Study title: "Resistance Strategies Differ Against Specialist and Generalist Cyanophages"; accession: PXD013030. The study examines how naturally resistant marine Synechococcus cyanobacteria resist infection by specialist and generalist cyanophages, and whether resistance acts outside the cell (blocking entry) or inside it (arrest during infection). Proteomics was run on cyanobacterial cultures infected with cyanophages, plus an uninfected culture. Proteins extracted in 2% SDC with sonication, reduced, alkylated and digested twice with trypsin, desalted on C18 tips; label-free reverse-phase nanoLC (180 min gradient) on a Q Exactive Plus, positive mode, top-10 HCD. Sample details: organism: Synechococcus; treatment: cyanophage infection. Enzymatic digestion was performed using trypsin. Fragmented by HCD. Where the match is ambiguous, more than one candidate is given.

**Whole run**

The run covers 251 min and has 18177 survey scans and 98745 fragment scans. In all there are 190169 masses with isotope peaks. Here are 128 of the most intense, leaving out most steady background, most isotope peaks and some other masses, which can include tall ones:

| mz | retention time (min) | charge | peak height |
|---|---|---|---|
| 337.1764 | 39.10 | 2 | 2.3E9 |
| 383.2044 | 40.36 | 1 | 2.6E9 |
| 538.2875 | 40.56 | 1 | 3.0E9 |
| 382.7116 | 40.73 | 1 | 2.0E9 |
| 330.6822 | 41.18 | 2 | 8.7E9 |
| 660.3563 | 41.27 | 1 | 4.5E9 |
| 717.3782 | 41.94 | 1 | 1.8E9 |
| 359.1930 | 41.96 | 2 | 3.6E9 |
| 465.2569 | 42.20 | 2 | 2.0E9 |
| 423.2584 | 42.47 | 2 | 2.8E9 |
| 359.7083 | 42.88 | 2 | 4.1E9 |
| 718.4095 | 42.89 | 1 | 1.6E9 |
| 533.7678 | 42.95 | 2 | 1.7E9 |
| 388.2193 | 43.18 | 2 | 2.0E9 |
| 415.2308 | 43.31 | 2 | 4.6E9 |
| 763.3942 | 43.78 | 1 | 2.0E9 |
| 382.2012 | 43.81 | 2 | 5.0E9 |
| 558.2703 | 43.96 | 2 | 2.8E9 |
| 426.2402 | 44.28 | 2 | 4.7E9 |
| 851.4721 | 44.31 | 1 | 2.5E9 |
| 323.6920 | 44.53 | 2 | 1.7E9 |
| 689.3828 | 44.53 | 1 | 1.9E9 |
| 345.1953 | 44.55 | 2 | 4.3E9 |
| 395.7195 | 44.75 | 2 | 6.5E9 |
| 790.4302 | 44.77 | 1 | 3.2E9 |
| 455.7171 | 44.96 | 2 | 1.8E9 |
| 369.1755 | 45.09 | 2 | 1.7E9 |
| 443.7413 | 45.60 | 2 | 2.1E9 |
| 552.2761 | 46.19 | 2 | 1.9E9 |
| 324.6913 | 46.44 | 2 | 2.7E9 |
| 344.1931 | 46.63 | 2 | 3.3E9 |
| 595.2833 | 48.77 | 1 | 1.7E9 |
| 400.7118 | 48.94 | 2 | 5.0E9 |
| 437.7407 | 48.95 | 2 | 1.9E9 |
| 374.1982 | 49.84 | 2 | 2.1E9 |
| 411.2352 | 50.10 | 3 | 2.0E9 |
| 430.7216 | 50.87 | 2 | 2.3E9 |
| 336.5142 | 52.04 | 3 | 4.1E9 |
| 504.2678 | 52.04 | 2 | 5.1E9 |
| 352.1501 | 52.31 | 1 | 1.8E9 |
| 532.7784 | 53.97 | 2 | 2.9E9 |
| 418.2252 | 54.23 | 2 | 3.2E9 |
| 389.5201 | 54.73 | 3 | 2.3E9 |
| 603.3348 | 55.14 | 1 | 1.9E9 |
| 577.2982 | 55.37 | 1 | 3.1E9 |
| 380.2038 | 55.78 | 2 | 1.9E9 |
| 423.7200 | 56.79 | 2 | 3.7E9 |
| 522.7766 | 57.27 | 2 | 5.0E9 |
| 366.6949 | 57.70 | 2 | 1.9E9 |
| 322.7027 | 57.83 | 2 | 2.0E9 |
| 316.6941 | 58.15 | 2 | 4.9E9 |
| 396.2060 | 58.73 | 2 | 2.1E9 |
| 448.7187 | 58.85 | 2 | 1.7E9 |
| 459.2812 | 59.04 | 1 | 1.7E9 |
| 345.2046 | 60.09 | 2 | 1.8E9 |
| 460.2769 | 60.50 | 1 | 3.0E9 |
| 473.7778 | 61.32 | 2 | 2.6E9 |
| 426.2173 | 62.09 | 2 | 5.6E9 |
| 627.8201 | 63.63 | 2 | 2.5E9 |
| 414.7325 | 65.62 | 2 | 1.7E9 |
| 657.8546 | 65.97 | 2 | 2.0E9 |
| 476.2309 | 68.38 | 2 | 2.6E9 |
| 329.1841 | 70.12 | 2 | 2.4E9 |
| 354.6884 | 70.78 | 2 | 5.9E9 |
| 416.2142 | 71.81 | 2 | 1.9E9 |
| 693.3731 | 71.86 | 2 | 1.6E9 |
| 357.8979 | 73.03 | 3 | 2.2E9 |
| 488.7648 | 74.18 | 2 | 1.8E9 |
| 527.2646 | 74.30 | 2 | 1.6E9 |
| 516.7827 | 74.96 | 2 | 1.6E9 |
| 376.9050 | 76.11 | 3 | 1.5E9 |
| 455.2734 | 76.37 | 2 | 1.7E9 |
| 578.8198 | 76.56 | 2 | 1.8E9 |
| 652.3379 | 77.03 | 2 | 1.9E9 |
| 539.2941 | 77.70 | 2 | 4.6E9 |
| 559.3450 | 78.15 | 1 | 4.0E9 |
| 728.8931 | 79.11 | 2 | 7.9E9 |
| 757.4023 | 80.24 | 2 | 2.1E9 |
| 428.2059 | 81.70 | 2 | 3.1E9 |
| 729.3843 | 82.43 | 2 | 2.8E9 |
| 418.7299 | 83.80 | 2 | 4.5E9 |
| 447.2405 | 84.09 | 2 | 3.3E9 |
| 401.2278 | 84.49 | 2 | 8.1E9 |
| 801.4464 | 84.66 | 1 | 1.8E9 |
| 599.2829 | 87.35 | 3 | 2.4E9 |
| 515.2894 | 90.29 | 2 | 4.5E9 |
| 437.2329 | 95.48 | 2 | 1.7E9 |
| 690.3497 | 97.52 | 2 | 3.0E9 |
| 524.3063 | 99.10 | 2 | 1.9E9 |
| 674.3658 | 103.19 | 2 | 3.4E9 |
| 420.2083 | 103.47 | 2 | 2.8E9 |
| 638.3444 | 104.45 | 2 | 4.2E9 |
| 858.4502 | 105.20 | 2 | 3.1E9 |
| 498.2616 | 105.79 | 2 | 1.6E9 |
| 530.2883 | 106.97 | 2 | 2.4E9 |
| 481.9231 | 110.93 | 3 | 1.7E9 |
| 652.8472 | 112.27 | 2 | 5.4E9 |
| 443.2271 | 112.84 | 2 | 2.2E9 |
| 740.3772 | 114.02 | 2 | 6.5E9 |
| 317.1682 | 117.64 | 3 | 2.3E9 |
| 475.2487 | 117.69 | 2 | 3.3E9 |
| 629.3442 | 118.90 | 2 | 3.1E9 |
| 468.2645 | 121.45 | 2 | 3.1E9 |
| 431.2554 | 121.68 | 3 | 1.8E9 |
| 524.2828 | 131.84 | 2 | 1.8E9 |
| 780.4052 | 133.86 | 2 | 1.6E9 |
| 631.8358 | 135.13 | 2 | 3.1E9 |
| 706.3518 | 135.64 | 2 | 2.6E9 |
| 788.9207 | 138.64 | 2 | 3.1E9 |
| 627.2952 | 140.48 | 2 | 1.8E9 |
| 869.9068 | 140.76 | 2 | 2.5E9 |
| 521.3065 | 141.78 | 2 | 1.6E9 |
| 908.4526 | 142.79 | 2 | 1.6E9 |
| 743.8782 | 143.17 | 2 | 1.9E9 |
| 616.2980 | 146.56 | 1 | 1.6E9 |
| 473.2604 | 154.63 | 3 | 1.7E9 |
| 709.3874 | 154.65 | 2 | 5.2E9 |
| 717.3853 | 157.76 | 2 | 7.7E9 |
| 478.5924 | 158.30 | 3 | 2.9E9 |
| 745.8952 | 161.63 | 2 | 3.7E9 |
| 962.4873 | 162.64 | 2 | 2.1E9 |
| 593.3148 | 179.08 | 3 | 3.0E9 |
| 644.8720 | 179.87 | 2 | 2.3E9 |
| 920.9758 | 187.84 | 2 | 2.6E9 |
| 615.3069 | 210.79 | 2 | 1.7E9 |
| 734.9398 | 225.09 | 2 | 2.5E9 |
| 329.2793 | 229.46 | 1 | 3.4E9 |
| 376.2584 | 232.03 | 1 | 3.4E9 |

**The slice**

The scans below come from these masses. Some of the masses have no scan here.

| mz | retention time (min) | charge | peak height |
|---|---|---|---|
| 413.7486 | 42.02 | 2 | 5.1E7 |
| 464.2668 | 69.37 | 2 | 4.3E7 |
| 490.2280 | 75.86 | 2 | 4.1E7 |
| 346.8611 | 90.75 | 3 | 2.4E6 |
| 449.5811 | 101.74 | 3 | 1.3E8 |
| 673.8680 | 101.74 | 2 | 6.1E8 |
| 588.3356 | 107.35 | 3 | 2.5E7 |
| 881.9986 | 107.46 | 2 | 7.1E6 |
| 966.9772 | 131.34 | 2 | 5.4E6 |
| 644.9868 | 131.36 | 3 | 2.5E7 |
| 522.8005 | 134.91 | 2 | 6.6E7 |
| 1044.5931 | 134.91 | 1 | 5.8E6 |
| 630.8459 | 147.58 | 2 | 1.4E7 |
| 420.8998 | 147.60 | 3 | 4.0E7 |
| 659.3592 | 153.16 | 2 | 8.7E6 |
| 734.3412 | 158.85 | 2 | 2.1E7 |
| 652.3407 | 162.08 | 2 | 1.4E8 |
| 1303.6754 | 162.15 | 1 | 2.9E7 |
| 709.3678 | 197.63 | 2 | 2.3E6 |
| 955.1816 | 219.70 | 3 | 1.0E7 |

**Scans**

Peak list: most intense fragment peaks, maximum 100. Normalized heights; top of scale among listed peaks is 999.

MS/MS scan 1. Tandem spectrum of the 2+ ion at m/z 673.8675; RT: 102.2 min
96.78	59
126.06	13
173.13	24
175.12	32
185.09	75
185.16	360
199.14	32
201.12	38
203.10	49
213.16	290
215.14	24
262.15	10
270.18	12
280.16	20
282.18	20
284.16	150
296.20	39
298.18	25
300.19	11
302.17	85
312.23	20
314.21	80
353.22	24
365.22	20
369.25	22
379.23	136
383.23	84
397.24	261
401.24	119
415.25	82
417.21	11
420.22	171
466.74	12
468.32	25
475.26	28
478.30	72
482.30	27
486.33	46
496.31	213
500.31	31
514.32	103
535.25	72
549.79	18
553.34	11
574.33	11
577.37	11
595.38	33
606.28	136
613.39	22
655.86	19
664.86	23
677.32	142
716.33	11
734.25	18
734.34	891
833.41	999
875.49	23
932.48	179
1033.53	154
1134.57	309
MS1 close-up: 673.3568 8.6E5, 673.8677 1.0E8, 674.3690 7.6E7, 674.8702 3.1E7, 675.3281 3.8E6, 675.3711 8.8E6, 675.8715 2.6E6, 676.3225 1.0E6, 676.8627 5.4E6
Identified fragments:
- 175.12: y(1) +R
- 262.15: y(2) +S
- 420.22: y(4) +SA
- 535.25: y(5) +D
- 606.28: y(6) +A
- 677.32: y(7) +A
- 734.34: y(8) +G
- 833.41: y(9) +V
- 417.21: y(9)++
- 932.48: y(10) +V
- 466.74: y(10)++
- 1033.53: y(11) +T
- 1134.57: y(12) +T
- 213.16: b(2) +VI
- 314.21: b(3) +T
- 415.25: b(4) +T
- 514.32: b(5) +V
- 613.39: b(6) +V
- 716.33: y(8)-H2O
- 296.20: b(3)-H2O
- 397.24: b(4)-H2O
- 496.31: b(5)-H2O
- 595.38: b(6)-H2O
- 185.16: a(2)
- 486.33: a(5)
- 664.86: precursor-H2O++
- 173.13: int TV-CO
- 185.09: int TT-H2O
- 199.14: int VV
- 201.12: int TV
- 203.10: int TT
- 215.14: int IT
- 282.18: int TVV-H2O
- 284.16: int TTV-H2O
- 300.19: int TVV
- 302.17: int TTV
- 401.24: int TTVV
Top hit: VITTVVGAADSASR
Probability: 99%

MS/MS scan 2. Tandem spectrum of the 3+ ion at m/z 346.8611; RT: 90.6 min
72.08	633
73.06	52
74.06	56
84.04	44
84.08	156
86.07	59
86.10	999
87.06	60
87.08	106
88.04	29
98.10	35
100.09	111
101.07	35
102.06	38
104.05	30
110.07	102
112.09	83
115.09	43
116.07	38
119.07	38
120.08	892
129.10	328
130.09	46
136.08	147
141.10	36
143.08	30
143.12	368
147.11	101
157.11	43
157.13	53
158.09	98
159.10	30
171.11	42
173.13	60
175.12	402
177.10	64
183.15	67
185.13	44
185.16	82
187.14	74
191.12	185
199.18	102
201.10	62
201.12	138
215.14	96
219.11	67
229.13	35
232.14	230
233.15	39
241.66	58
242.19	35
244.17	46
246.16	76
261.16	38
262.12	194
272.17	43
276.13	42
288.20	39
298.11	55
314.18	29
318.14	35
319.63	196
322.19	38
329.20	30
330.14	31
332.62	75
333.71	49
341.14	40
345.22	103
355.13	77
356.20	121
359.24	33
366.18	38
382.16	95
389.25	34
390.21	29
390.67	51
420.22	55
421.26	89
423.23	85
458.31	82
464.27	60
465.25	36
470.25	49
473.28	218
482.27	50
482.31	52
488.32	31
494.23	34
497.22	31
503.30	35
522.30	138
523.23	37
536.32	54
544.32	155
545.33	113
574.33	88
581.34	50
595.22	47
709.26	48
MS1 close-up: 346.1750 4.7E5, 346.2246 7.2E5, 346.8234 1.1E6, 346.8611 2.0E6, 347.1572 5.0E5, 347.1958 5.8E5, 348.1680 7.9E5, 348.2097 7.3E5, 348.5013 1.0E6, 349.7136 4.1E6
Identified fragments:
- 175.12: y(1) +R
- 390.21: y(3) +SQ
- 503.30: y(4) +L
- 574.33: y(5) +A
- 356.20: y(6)++ +H
- 470.25: y(8)++ +DL
- 465.25: b(4)
- 157.11: y(1)-H2O
- 158.09: y(1)-NH3
- 322.19: int LHA
- 366.18: int DLH
- 72.08: V immonium
- 84.04: Q-NH3 immonium
- 86.10: L/I immonium
- 88.04: D immonium
- 101.07: Q immonium
- 110.07: H immonium
- 112.09: R-NH3 immonium
Top hit: VDLHALSQR
Probability: 80%

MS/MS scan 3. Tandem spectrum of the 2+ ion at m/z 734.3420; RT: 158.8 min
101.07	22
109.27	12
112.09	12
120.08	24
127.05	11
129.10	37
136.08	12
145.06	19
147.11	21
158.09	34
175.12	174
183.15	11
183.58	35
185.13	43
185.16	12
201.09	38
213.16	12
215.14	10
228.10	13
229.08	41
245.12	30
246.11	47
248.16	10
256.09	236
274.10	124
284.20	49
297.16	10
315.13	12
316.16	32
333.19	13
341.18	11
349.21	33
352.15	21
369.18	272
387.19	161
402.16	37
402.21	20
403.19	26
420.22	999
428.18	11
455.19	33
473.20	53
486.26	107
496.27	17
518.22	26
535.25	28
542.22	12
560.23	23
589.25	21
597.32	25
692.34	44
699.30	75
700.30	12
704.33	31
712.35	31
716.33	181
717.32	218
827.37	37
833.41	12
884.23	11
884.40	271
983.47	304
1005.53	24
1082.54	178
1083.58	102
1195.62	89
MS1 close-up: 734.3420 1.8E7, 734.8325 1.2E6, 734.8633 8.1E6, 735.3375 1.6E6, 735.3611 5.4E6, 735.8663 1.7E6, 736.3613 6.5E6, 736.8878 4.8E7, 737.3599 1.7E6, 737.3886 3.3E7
Identified fragments: none
Top hit: unassigned

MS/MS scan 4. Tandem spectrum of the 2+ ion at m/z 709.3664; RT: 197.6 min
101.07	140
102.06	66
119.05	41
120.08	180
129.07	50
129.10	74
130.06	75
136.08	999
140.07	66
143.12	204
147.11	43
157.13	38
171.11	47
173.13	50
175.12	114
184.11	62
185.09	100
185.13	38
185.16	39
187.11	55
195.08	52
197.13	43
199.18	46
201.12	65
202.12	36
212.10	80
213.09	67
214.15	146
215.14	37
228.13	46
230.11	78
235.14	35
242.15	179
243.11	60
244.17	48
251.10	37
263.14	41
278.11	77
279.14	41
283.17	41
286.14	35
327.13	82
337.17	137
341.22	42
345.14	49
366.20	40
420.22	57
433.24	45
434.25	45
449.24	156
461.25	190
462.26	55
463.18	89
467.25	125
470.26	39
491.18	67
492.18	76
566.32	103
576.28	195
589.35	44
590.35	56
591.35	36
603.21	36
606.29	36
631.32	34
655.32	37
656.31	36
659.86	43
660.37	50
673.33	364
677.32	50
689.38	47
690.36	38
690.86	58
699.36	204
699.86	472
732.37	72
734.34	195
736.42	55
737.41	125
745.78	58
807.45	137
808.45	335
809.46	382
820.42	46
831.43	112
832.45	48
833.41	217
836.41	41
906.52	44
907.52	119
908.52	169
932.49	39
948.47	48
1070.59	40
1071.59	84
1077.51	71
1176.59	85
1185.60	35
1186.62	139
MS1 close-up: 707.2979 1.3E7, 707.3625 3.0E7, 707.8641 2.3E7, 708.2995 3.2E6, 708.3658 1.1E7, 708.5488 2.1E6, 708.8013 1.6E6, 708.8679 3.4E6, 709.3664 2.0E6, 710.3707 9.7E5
Identified fragments:
- 175.12: y(1) +R
- 689.38: y(6)
- 820.42: y(7) +M
- 948.47: y(8) +Q
- 1077.51: y(9) +E
- 1176.59: y(10) +V
- 171.11: b(1) +[Carbamidomethyl]-L
- 242.15: b(2) +A
- 341.22: b(3) +V
- 470.26: b(4) +E
- 143.12: a(1)
- 214.15: a(2)
- 101.07: Q immonium
- 102.06: E immonium
Top hit: [Carbamidomethyl]-LAVEQMLGALC[Carbamidomethyl]R
Probability: 40%

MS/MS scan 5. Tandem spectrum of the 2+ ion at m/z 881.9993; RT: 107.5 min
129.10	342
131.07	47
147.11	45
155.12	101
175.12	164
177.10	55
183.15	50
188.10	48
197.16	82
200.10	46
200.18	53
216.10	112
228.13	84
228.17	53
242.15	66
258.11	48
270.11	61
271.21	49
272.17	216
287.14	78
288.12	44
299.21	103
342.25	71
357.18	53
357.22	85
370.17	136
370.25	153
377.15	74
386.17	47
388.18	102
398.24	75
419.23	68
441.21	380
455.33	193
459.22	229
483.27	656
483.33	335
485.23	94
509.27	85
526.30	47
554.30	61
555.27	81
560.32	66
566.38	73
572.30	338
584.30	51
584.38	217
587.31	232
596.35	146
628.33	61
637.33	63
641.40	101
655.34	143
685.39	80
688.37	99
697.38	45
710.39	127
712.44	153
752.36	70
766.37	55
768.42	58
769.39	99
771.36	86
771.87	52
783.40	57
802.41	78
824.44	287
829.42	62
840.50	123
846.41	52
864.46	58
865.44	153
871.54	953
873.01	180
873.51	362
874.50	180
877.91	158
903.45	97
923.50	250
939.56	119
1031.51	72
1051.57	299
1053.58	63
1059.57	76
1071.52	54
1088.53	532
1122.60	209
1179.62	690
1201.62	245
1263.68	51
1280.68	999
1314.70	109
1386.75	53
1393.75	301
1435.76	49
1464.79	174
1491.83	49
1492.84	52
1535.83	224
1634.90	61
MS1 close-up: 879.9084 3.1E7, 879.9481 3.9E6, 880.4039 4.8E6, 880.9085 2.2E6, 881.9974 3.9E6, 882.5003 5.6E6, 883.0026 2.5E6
Identified fragments:
- 175.12: y(1) +R
- 272.17: y(2) +P
- 483.27: y(4) +PN
- 596.35: y(5) +L
- 710.39: y(6) +N
- 824.44: y(7) +N
- 923.50: y(8) +V
- 1051.57: y(9) +Q
- 1122.60: y(10) +A
- 1179.62: y(11) +G
- 1280.68: y(12) +T
- 1393.75: y(13) +L
- 697.38: y(13)++
- 1464.79: y(14) +A
- 1535.83: y(15) +A
- 768.42: y(15)++
- 1634.90: y(16) +V
- 228.17: b(2) +KV
- 299.21: b(3) +A
- 370.25: b(4) +A
- 483.33: b(5) +L
- 584.38: b(6) +T
- 641.40: b(7) +G
- 712.44: b(8) +A
- 840.50: b(9) +Q
- 939.56: b(10) +V
- 1491.83: b(15)
- 200.18: a(2)
- 271.21: a(3)
- 342.25: a(4)
- 455.33: a(5)
- 200.10: int AQ
- 228.13: int QV
- 242.15: int VAA
- 357.22: int AALT
- 1492.84: b(15) 13C
Top hit: KVAALTGAQVNNLPNPR
Probability: 99%

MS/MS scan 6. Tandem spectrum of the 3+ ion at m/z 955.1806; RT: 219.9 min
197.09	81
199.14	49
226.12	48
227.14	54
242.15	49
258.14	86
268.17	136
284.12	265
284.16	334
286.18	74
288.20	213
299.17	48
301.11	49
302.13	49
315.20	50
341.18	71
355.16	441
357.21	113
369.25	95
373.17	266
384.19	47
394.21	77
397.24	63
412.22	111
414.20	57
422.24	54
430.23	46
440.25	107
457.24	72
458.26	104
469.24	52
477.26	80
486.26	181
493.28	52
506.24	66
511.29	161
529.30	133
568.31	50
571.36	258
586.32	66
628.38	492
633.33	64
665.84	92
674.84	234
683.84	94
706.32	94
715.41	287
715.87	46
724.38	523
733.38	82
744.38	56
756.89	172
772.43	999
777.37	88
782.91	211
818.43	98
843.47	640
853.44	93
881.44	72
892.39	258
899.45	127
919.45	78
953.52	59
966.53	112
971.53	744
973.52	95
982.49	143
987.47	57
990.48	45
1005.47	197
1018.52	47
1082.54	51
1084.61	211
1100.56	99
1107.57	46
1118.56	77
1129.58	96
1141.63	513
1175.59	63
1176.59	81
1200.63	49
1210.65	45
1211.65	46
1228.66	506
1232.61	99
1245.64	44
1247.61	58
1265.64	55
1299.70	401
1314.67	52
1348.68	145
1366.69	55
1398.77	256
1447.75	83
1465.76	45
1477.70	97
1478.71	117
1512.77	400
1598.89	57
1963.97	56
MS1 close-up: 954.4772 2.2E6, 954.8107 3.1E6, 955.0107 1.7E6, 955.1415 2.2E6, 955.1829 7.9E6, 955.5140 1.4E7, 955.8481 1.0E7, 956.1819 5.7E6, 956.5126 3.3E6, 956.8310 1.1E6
Identified fragments:
- 288.20: y(2) +IR
- 571.36: y(5) +PSV
- 628.38: y(6) +G
- 715.41: y(7) +S
- 772.43: y(8) +G
- 843.47: y(9) +A
- 422.24: y(9)++
- 971.53: y(10) +Q
- 486.26: y(10)++
- 1084.61: y(11) +I
- 1141.63: y(12) +G
- 1228.66: y(13) +S
- 1299.70: y(14) +A
- 1398.77: y(15) +V
- 1598.89: y(17) +TV
- 286.18: b(3) +VSV
- 357.21: b(4) +A
- 458.26: b(5) +T
- 529.30: b(6) +A
- 586.32: b(7) +G
- 744.38: b(9) +GT
- 1118.56: b(13)
- 1265.64: b(14) +F
- 1366.69: b(15) +T
- 1465.76: b(16) +V
- 953.52: y(10)-H2O
- 477.26: y(10)-H2O++
- 1210.65: y(13)-H2O
- 1245.64: y(27)-NH3++
- 268.17: b(3)-H2O
- 440.25: b(5)-H2O
- 511.29: b(6)-H2O
- 568.31: b(7)-H2O
- 987.47: b(12)-H2O
- 1100.56: b(13)-H2O
- 1247.61: b(14)-H2O
- 1348.68: b(15)-H2O
- 1447.75: b(16)-H2O
- 199.14: int VV
- 242.15: int IQ
- 258.14: int SVA
- 284.16: int PSV
- 299.17: int GIQ
- 341.18: int GPSV
- 397.24: int PSVI
- 1211.65: y(13)-H2O 13C
Top hit: VSVATAGGTSSSLFTVVASGIQAGSGPSVIR
Probability: 99%

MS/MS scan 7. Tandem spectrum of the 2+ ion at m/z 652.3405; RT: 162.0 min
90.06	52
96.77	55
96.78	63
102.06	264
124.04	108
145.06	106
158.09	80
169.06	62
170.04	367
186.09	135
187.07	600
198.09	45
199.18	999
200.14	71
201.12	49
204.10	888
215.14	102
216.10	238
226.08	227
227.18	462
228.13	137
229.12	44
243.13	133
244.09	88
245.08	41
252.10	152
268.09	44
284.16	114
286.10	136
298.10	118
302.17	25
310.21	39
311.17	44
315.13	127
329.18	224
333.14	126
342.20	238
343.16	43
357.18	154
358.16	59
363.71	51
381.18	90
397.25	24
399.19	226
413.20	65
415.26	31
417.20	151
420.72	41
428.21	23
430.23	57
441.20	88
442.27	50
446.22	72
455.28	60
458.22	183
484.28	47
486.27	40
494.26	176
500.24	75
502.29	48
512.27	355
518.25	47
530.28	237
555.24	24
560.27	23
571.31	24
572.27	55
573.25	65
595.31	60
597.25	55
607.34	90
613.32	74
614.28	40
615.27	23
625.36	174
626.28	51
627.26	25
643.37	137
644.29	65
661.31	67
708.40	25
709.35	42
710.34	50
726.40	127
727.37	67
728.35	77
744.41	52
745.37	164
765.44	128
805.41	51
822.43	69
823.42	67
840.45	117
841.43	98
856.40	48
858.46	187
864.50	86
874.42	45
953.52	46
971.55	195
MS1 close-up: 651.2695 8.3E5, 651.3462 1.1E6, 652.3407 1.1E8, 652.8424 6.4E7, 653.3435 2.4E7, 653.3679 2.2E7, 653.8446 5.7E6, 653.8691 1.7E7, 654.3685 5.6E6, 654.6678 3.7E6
Identified fragments:
- 90.06: y(1) +A
- 204.10: y(2) +N
- 333.14: y(3) +E
- 446.22: y(4) +L
- 560.27: y(5) +N
- 661.31: y(6) +T
- 227.18: b(2) +LI
- 342.20: b(3) +D
- 530.28: b(5) +ST
- 643.37: b(6) +I
- 744.41: b(7) +T
- 858.46: b(8) +N
- 971.55: b(9) +L
- 186.09: y(2)-H2O
- 187.07: y(2)-NH3
- 315.13: y(3)-H2O
- 428.21: y(4)-H2O
- 644.29: y(6)-NH3
- 512.27: b(5)-H2O
- 625.36: b(6)-H2O
- 726.40: b(7)-H2O
- 840.45: b(8)-H2O
- 841.43: b(8)-NH3
- 953.52: b(9)-H2O
- 199.18: a(2)
- 502.29: a(5)
- 198.09: int TN-H2O
- 200.14: int NL-CO
- 201.12: int ID-CO
- 215.14: int TI
- 216.10: int TN
- 226.08: int EN-H2O
- 228.13: int NL
- 229.12: int ID
- 243.13: int LE
- 244.09: int EN
- 284.16: int STI-H2O
- 302.17: int STI
- 311.17: int ITN-H2O
- 329.18: int ITN
- 357.18: int NLE
- 417.20: int IDST
- 430.23: int TITN
- 442.27: int ITNL
- 458.22: int TNLE
- 102.06: E immonium
Top hit: LIDSTITNLENA
Probability: 99%

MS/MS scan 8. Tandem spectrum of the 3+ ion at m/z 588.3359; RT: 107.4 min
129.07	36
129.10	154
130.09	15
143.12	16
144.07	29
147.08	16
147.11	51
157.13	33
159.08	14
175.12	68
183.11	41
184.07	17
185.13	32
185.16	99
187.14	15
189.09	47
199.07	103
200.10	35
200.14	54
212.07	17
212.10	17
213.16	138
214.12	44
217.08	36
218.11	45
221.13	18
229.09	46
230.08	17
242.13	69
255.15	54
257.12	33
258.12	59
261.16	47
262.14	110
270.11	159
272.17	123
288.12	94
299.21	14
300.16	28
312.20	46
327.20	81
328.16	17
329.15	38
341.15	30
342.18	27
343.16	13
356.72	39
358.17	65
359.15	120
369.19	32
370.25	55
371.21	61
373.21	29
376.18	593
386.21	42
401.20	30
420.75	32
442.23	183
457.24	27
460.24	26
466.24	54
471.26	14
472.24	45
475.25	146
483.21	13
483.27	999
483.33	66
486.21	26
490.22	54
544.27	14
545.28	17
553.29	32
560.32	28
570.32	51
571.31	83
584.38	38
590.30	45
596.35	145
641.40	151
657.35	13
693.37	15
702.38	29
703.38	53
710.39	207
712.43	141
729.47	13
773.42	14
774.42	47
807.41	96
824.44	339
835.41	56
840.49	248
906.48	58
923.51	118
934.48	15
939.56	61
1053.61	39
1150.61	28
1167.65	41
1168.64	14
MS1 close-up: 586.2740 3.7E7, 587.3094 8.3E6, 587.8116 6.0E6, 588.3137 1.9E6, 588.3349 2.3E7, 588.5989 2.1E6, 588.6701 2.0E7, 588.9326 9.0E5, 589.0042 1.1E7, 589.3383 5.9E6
The same neutral mass as scan 5, in a different charge state and at about the same time. Recurring here: that scan's b(10), y(1), y(2), y(4), y(5), y(6), y(7) and y(8).
Identified fragments:
- 175.12: y(1) +R
- 272.17: y(2) +P
- 386.21: y(3) +N
- 483.27: y(4) +P
- 242.13: y(4)++
- 596.35: y(5) +L
- 710.39: y(6) +N
- 824.44: y(7) +N
- 923.51: y(8) +V
- 299.21: b(3) +KVA
- 370.25: b(4) +A
- 483.33: b(5) +L
- 584.38: b(6) +T
- 641.40: b(7) +G
- 712.43: b(8) +A
- 356.72: b(8)++
- 840.49: b(9) +Q
- 420.75: b(9)++
- 939.56: b(10) +V
- 1053.61: b(11) +N
- 1167.65: b(12) +N
- 255.15: y(2)-NH3
- 369.19: y(3)-NH3
- 466.24: y(4)-NH3
- 693.37: y(6)-NH3
- 807.41: y(7)-NH3
- 906.48: y(8)-NH3
- 553.29: y(10)-NH3++
- 312.20: b(7)-H2O++
- 1150.61: b(12)-NH3
- 129.07: int GA
- 157.13: int AL-CO
- 159.08: int TG
- 185.13: int AL
- 200.10: int AQ
- 212.10: int PN
- 214.12: int VN
- 229.09: int NN
- 257.12: int GAQ
- 328.16: int VNN
- 342.18: int QVN
- 358.17: int TGAQ
Top hit: KVAALTGAQVNNLPNPR
Probability: 98%

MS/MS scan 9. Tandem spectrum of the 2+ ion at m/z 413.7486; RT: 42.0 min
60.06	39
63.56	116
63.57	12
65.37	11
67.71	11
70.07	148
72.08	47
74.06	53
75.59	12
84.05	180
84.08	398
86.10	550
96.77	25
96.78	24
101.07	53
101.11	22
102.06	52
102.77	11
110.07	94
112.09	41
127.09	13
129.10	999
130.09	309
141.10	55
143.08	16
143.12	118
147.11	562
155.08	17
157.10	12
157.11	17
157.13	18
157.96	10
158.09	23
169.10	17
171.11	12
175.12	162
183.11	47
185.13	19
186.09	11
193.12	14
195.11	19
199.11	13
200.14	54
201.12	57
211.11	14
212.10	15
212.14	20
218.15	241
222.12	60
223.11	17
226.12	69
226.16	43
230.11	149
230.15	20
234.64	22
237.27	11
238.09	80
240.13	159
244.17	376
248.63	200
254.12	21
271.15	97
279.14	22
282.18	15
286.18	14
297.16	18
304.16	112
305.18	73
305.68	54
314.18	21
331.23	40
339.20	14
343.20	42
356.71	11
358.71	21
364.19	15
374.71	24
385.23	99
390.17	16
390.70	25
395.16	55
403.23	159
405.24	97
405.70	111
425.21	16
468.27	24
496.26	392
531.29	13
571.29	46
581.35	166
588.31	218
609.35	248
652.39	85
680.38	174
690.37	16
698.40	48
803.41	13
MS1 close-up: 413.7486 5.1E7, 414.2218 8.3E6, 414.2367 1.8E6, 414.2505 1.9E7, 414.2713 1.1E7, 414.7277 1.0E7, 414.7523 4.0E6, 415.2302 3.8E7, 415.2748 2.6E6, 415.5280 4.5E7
Identified fragments:
- 147.11: y(1) +K
- 218.15: y(2) +A
- 331.23: y(3) +L
- 230.15: y(4)++ +Q
- 271.15: b(2) +RN
- 496.26: b(4) +PQ
- 248.63: b(4)++
- 609.35: b(5) +L
- 305.18: b(5)++
- 680.38: b(6) +A
- 129.10: y(1)-H2O
- 130.09: y(1)-NH3
- 200.14: y(2)-H2O
- 201.12: y(2)-NH3
- 254.12: b(2)-NH3
- 468.27: a(4)
- 581.35: a(5)
- 405.24: precursor-NH3++
- 339.20: int PQL
- 70.07: P immonium
- 84.05: Q-NH3 immonium
- 84.08: K-NH3 immonium
- 86.10: L/I immonium
- 101.07: Q immonium
- 101.11: K immonium
- 112.09: R-NH3 immonium
Top hit: RNPQLAK
Probability: 95%

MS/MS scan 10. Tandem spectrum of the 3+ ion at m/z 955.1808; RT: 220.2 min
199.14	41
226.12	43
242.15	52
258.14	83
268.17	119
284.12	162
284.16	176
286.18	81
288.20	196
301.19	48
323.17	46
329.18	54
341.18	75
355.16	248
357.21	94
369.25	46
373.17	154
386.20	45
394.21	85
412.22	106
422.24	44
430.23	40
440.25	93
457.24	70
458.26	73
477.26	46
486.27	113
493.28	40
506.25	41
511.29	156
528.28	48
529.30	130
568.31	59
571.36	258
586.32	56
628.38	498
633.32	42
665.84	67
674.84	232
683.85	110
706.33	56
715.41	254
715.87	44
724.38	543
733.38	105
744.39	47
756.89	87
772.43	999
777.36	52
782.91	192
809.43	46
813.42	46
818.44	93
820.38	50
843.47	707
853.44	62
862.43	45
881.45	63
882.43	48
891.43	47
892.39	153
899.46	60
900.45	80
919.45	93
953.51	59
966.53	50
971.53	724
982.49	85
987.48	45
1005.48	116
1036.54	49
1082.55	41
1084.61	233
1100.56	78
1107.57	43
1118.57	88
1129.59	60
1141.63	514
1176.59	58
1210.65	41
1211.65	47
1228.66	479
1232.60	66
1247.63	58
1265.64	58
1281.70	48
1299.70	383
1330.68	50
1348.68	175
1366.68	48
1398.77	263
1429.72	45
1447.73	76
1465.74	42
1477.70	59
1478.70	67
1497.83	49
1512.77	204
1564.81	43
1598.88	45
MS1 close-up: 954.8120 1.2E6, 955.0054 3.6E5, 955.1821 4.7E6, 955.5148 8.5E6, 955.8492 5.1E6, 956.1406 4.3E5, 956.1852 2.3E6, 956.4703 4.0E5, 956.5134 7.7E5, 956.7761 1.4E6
Same precursor as scan 6 and at about the same time. Recurring here: that scan's y(10), y(10)++, y(11), y(12), y(13), y(14), y(15) and y(17).
Identified fragments:
- 288.20: y(2) +IR
- 571.36: y(5) +PSV
- 628.38: y(6) +G
- 715.41: y(7) +S
- 772.43: y(8) +G
- 843.47: y(9) +A
- 971.53: y(10) +Q
- 486.27: y(10)++
- 1084.61: y(11) +I
- 1141.63: y(12) +G
- 1228.66: y(13) +S
- 1299.70: y(14) +A
- 1398.77: y(15) +V
- 1497.83: y(16) +V
- 1598.88: y(17) +T
- 286.18: b(3) +VSV
- 357.21: b(4) +A
- 458.26: b(5) +T
- 529.30: b(6) +A
- 586.32: b(7) +G
- 744.39: b(9) +GT
- 1005.48: b(12) +SSS
- 1118.57: b(13) +L
- 1265.64: b(14) +F
- 1366.68: b(15) +T
- 1465.74: b(16) +V
- 1564.81: b(17) +V
- 953.51: y(10)-H2O
- 477.26: y(10)-H2O++
- 1210.65: y(13)-H2O
- 1281.70: y(14)-H2O
- 268.17: b(3)-H2O
- 440.25: b(5)-H2O
- 511.29: b(6)-H2O
- 568.31: b(7)-H2O
- 813.42: b(10)-H2O
- 900.45: b(11)-H2O
- 987.48: b(12)-H2O
- 1100.56: b(13)-H2O
- 1247.63: b(14)-H2O
- 1348.68: b(15)-H2O
- 1447.73: b(16)-H2O
- 199.14: int VV
- 242.15: int IQ
- 258.14: int SVA
- 284.16: int PSV
- 329.18: int ASGI
- 341.18: int GPSV
- 386.20: int SGIQ
- 1211.65: y(13)-H2O 13C
Top hit: VSVATAGGTSSSLFTVVASGIQAGSGPSVIR
Probability: 99%

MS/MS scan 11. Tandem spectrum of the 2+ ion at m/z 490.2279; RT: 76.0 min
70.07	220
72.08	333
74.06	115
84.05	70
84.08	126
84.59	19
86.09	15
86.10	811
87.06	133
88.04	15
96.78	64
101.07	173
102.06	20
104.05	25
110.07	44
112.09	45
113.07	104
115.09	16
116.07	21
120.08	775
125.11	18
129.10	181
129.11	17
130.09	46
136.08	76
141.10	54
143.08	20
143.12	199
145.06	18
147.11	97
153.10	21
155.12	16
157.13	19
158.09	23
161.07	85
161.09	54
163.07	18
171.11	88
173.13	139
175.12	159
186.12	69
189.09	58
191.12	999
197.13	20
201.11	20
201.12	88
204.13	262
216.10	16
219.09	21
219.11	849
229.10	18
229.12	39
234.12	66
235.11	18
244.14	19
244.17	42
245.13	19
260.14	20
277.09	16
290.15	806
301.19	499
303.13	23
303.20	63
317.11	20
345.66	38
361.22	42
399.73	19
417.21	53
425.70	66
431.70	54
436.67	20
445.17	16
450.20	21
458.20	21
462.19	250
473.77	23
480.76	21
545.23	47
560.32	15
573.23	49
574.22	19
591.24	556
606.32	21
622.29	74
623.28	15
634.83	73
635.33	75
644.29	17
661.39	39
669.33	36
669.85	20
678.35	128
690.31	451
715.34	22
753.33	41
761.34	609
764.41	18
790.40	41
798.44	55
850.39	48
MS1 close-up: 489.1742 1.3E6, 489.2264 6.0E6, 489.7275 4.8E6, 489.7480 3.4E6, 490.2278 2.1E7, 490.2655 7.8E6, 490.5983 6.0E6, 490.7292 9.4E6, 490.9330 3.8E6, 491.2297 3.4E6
Identified fragments:
- 175.12: y(1) +R
- 462.19: y(4) +GDS[Formyl]
- 591.24: y(5) +E
- 345.66: y(6)++ +V
- 761.34: y(7) +A
- 219.11: b(2) +AF
- 290.15: b(3) +A
- 690.31: b(7)
- 158.09: y(1)-NH3
- 445.17: y(4)-NH3
- 573.23: y(5)-H2O
- 191.12: a(2)
- 143.12: int AV-CO
- 171.11: int AV
- 201.12: int VE-CO
- 229.12: int VE
- 72.08: V immonium
- 84.05: E-H2O immonium
- 88.04: D immonium
- 102.06: E immonium
- 112.09: R-NH3 immonium
- 120.08: F immonium
- 129.11: R immonium
Top hit: AFAVEGDS[Formyl]R
Probability: 80%

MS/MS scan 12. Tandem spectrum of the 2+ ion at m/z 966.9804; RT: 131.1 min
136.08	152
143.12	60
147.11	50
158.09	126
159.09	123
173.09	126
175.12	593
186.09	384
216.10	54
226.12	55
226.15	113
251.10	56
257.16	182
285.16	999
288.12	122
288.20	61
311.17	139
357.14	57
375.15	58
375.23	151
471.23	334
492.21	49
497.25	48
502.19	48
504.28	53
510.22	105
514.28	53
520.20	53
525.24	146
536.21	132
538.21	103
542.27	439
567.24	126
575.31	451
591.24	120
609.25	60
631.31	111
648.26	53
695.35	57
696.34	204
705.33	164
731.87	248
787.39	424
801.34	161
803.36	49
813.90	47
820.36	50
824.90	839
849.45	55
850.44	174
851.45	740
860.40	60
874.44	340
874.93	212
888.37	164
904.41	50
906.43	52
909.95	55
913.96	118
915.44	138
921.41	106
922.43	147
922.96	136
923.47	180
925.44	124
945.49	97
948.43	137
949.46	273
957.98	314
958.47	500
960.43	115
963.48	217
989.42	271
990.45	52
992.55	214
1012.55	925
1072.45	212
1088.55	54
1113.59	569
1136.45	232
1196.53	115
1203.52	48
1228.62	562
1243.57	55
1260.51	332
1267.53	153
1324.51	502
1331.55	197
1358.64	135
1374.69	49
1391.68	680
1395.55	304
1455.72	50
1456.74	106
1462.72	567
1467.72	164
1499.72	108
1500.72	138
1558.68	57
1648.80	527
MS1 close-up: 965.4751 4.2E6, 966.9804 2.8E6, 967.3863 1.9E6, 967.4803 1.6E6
Identified fragments:
- 175.12: y(1) +R
- 288.20: y(2) +I
- 375.23: y(3) +S
- 504.28: y(4) +E
- 575.31: y(5) +A
- 787.39: y(7) +PD
- 1012.55: y(9) +PK
- 1113.59: y(10) +T
- 1228.62: y(11) +D
- 1391.68: y(12) +Y
- 696.34: y(12)++
- 1462.72: y(13) +A
- 731.87: y(13)++
- 1648.80: y(14) +W
- 824.90: y(14)++
- 874.44: y(15)++ +V
- 909.95: y(16)++ +A
- 186.09: b(2) +NA
- 285.16: b(3) +V
- 471.23: b(4) +W
- 542.27: b(5) +A
- 705.33: b(6) +Y
- 820.36: b(7) +D
- 921.41: b(8) +T
- 1358.64: b(12)
- 525.24: b(5)-NH3
- 158.09: a(2)
- 257.16: a(3)
- 514.28: a(5)
- 957.98: precursor-H2O++
- 958.47: precursor-NH3++
- 226.15: int PK
- 288.12: int AES
- 536.21: int WAYD
- 136.08: Y immonium
- 159.09: W immonium
Top hit: NAVWAYDTPKPDAESIR
Probability: 99%

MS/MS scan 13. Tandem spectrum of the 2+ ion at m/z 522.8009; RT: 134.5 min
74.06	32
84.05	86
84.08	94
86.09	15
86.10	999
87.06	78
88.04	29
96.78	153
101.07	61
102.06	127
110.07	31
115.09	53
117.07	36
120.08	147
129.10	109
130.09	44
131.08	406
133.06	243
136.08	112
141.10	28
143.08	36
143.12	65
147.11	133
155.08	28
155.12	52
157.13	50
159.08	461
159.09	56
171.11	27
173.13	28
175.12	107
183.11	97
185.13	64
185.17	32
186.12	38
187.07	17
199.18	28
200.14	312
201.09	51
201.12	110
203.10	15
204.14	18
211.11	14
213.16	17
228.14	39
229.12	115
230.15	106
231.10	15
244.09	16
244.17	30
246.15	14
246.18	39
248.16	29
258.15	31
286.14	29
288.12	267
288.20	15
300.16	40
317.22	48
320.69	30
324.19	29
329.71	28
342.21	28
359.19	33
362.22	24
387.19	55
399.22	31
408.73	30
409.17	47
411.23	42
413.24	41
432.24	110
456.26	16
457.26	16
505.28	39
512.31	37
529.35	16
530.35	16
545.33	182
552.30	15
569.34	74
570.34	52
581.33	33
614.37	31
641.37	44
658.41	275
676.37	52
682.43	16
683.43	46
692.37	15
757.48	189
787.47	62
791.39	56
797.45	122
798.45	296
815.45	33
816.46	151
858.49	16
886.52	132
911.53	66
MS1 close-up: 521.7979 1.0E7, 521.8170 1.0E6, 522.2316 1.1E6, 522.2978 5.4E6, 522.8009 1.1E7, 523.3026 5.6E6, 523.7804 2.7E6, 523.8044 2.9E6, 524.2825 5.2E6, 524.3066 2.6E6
Identified fragments:
- 147.11: y(1) +K
- 246.18: y(2) +V
- 317.22: y(3) +A
- 432.24: y(4) +D
- 545.33: y(5) +L
- 658.41: y(6) +L
- 329.71: y(6)++
- 757.48: y(7) +V
- 886.52: y(8) +E
- 159.08: b(2) +SA
- 288.12: b(3) +E
- 387.19: b(4) +V
- 129.10: y(1)-H2O
- 130.09: y(1)-NH3
- 131.08: a(2)
- 359.19: a(4)
- 143.12: int AV-CO
- 171.11: int AV
- 185.17: int VL-CO
- 187.07: int DA
- 201.09: int AE
- 201.12: int EV-CO
- 211.11: int EV-H2O
- 213.16: int VL
- 229.12: int EV
- 286.14: int DAV
- 300.16: int AEV
- 399.22: int LDAV
- 413.24: int AEVL
- 84.05: E-H2O immonium
- 84.08: K-NH3 immonium
- 86.10: L/I immonium
- 88.04: D immonium
- 102.06: E immonium
Top hit: SAEVLLDAVK
Probability: 99%

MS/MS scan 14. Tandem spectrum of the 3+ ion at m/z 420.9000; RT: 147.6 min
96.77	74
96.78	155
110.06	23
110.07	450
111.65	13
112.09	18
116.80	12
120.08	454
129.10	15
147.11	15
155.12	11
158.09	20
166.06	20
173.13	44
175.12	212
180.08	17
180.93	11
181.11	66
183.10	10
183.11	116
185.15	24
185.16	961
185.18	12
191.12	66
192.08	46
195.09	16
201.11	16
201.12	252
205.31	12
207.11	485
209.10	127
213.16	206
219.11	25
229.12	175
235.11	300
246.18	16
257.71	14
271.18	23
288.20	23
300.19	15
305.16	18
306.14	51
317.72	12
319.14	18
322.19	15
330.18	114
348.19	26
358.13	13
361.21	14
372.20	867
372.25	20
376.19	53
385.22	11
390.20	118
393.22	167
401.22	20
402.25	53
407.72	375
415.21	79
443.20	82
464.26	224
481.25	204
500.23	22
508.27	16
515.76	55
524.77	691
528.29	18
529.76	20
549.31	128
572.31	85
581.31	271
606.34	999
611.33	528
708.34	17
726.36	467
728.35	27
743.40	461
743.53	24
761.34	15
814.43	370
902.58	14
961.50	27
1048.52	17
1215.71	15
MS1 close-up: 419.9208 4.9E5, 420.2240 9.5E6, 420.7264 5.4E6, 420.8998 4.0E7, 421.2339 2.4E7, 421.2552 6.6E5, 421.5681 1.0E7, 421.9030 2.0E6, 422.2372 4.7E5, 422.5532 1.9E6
Identified fragments:
- 175.12: y(1) +R
- 288.20: y(2) +I
- 402.25: y(3) +N
- 549.31: y(4) +F
- 606.34: y(5) +G
- 743.40: y(6) +H
- 372.20: y(6)++
- 814.43: y(7) +A
- 407.72: y(7)++
- 961.50: y(8) +F
- 481.25: y(8)++
- 524.77: y(9)++ +S
- 581.31: y(10)++ +L
- 213.16: b(2) +VL
- 300.19: b(3) +S
- 158.09: y(1)-NH3
- 271.18: y(2)-NH3
- 385.22: y(3)-NH3
- 515.76: y(9)-H2O++
- 572.31: y(10)-H2O++
- 185.16: a(2)
- 173.13: int LS-CO
- 181.11: int AH-CO
- 183.11: int LS-H2O
- 191.12: int FA-CO
- 195.09: int HG
- 201.12: int LS
- 207.11: int SF-CO
- 209.10: int AH
- 219.11: int FA
- 235.11: int SF
- 306.14: int SFA
- 319.14: int GFN
- 330.18: int LSF-H2O
- 348.19: int LSF
- 443.20: int SFAH
- 110.07: H immonium
- 112.09: R-NH3 immonium
- 120.08: F immonium
Top hit: VLSFAHGFNIR
Probability: 99%

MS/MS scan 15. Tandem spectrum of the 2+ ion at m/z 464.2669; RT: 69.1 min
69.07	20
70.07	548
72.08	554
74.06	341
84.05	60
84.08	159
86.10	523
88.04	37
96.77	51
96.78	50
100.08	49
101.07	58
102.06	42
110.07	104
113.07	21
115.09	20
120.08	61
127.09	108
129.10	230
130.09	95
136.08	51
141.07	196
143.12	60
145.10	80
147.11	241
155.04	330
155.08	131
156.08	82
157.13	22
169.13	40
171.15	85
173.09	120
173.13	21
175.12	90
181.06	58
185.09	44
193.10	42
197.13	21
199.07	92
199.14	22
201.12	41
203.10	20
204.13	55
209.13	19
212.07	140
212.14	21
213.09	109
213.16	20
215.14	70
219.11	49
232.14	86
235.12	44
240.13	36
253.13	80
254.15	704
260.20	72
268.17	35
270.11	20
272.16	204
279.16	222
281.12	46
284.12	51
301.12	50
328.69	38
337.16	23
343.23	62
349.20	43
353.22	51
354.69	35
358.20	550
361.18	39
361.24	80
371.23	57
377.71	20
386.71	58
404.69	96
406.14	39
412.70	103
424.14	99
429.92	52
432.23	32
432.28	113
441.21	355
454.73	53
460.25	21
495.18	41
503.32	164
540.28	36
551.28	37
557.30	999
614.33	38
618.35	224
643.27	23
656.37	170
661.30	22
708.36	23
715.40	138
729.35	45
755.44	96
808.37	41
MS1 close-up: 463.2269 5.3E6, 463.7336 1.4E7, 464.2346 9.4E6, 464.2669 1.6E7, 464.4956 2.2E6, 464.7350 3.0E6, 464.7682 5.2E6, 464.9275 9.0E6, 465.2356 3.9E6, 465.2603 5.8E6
Identified fragments:
- 175.12: y(1) +R
- 232.14: y(2) +G
- 361.18: y(3) +E
- 460.25: y(4) +V
- 557.30: y(5) +P
- 279.16: y(5)++
- 656.37: y(6) +V
- 328.69: y(6)++
- 755.44: y(7) +V
- 173.09: b(2) +AT
- 272.16: b(3) +V
- 371.23: b(4) +V
- 540.28: y(5)-NH3
- 155.08: b(2)-H2O
- 254.15: b(3)-H2O
- 353.22: b(4)-H2O
- 145.10: a(2)
- 343.23: a(4)
- 70.07: P immonium
- 72.08: V immonium
- 74.06: T immonium
- 84.05: E-H2O immonium
- 102.06: E immonium
Top hit: ATVVPVEGR
Probability: 99%

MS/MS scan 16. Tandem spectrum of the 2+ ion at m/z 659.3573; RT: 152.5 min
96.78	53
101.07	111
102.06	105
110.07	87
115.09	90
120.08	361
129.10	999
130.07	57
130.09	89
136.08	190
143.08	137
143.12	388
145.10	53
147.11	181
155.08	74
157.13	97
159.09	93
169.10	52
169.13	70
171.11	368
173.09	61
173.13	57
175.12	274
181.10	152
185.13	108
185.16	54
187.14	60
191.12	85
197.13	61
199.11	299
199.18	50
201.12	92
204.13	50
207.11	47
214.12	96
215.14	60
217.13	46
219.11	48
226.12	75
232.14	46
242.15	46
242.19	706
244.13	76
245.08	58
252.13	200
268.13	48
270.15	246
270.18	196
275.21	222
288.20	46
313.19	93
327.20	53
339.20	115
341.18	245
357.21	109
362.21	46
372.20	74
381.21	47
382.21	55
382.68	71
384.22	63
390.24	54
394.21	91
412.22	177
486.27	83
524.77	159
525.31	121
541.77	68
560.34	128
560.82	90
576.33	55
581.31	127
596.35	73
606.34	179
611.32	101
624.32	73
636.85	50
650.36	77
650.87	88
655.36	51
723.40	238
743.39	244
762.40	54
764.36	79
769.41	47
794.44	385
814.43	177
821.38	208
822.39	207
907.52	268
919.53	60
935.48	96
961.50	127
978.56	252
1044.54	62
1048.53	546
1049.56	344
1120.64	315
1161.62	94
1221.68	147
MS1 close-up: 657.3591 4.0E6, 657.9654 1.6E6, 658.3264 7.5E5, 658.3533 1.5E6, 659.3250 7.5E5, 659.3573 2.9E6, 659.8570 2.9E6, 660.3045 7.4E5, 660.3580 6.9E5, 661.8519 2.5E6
Against scan 14, the neutral mass is about 57.02 Da heavier. Shared peaks include scan 14's y(2), y(5), y(6), y(6)++, y(7), y(8), y(9)++ and y(10)++. Shifted by that mass: scan 14's b(2) to 270.18, b(3) to 357.21.
Identified fragments:
- 175.12: y(1) +R
- 288.20: y(2) +I
- 606.34: y(5) +GFN
- 743.39: y(6) +H
- 372.20: y(6)++
- 814.43: y(7) +A
- 961.50: y(8) +F
- 1048.53: y(9) +S
- 524.77: y(9)++
- 1161.62: y(10) +L
- 581.31: y(10)++
- 270.18: b(2) +[Carbamidomethyl]-VL
- 357.21: b(3) +S
- 769.41: b(7)
- 339.20: b(3)-H2O
- 486.27: b(4)-H2O
- 129.10: a(1)
- 242.19: a(2)
- 110.07: H immonium
- 120.08: F immonium
Top hit: [Carbamidomethyl]-VLSFAHGFNIR
Probability: 80%

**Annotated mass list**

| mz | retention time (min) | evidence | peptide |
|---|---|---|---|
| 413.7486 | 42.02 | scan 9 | RNPQLAK |
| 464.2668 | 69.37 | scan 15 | ATVVPVEGR |
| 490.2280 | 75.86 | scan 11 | AFAVEGDS[Formyl]R (uncertain) |
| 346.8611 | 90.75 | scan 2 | VDLHALSQR (uncertain) |
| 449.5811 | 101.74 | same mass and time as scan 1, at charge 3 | VITTVVGAADSASR |
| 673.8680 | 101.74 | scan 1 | VITTVVGAADSASR |
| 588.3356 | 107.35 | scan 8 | KVAALTGAQVNNLPNPR |
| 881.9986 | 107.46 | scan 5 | KVAALTGAQVNNLPNPR |
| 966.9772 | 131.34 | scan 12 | NAVWAYDTPKPDAESIR |
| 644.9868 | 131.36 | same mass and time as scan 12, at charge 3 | NAVWAYDTPKPDAESIR |
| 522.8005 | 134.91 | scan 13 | SAEVLLDAVK |
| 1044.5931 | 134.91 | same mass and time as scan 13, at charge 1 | SAEVLLDAVK |
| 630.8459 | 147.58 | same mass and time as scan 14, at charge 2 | VLSFAHGFNIR |
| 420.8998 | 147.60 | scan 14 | VLSFAHGFNIR |
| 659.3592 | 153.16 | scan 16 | [Carbamidomethyl]-VLSFAHGFNIR (uncertain) |
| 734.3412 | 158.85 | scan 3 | not assigned |
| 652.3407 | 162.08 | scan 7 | LIDSTITNLENA |
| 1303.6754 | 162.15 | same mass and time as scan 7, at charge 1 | LIDSTITNLENA |
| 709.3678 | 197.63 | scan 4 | [Carbamidomethyl]-LAVEQMLGALC[Carbamidomethyl]R (only a guess) |
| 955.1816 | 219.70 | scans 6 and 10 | VSVATAGGTSSSLFTVVASGIQAGSGPSVIR |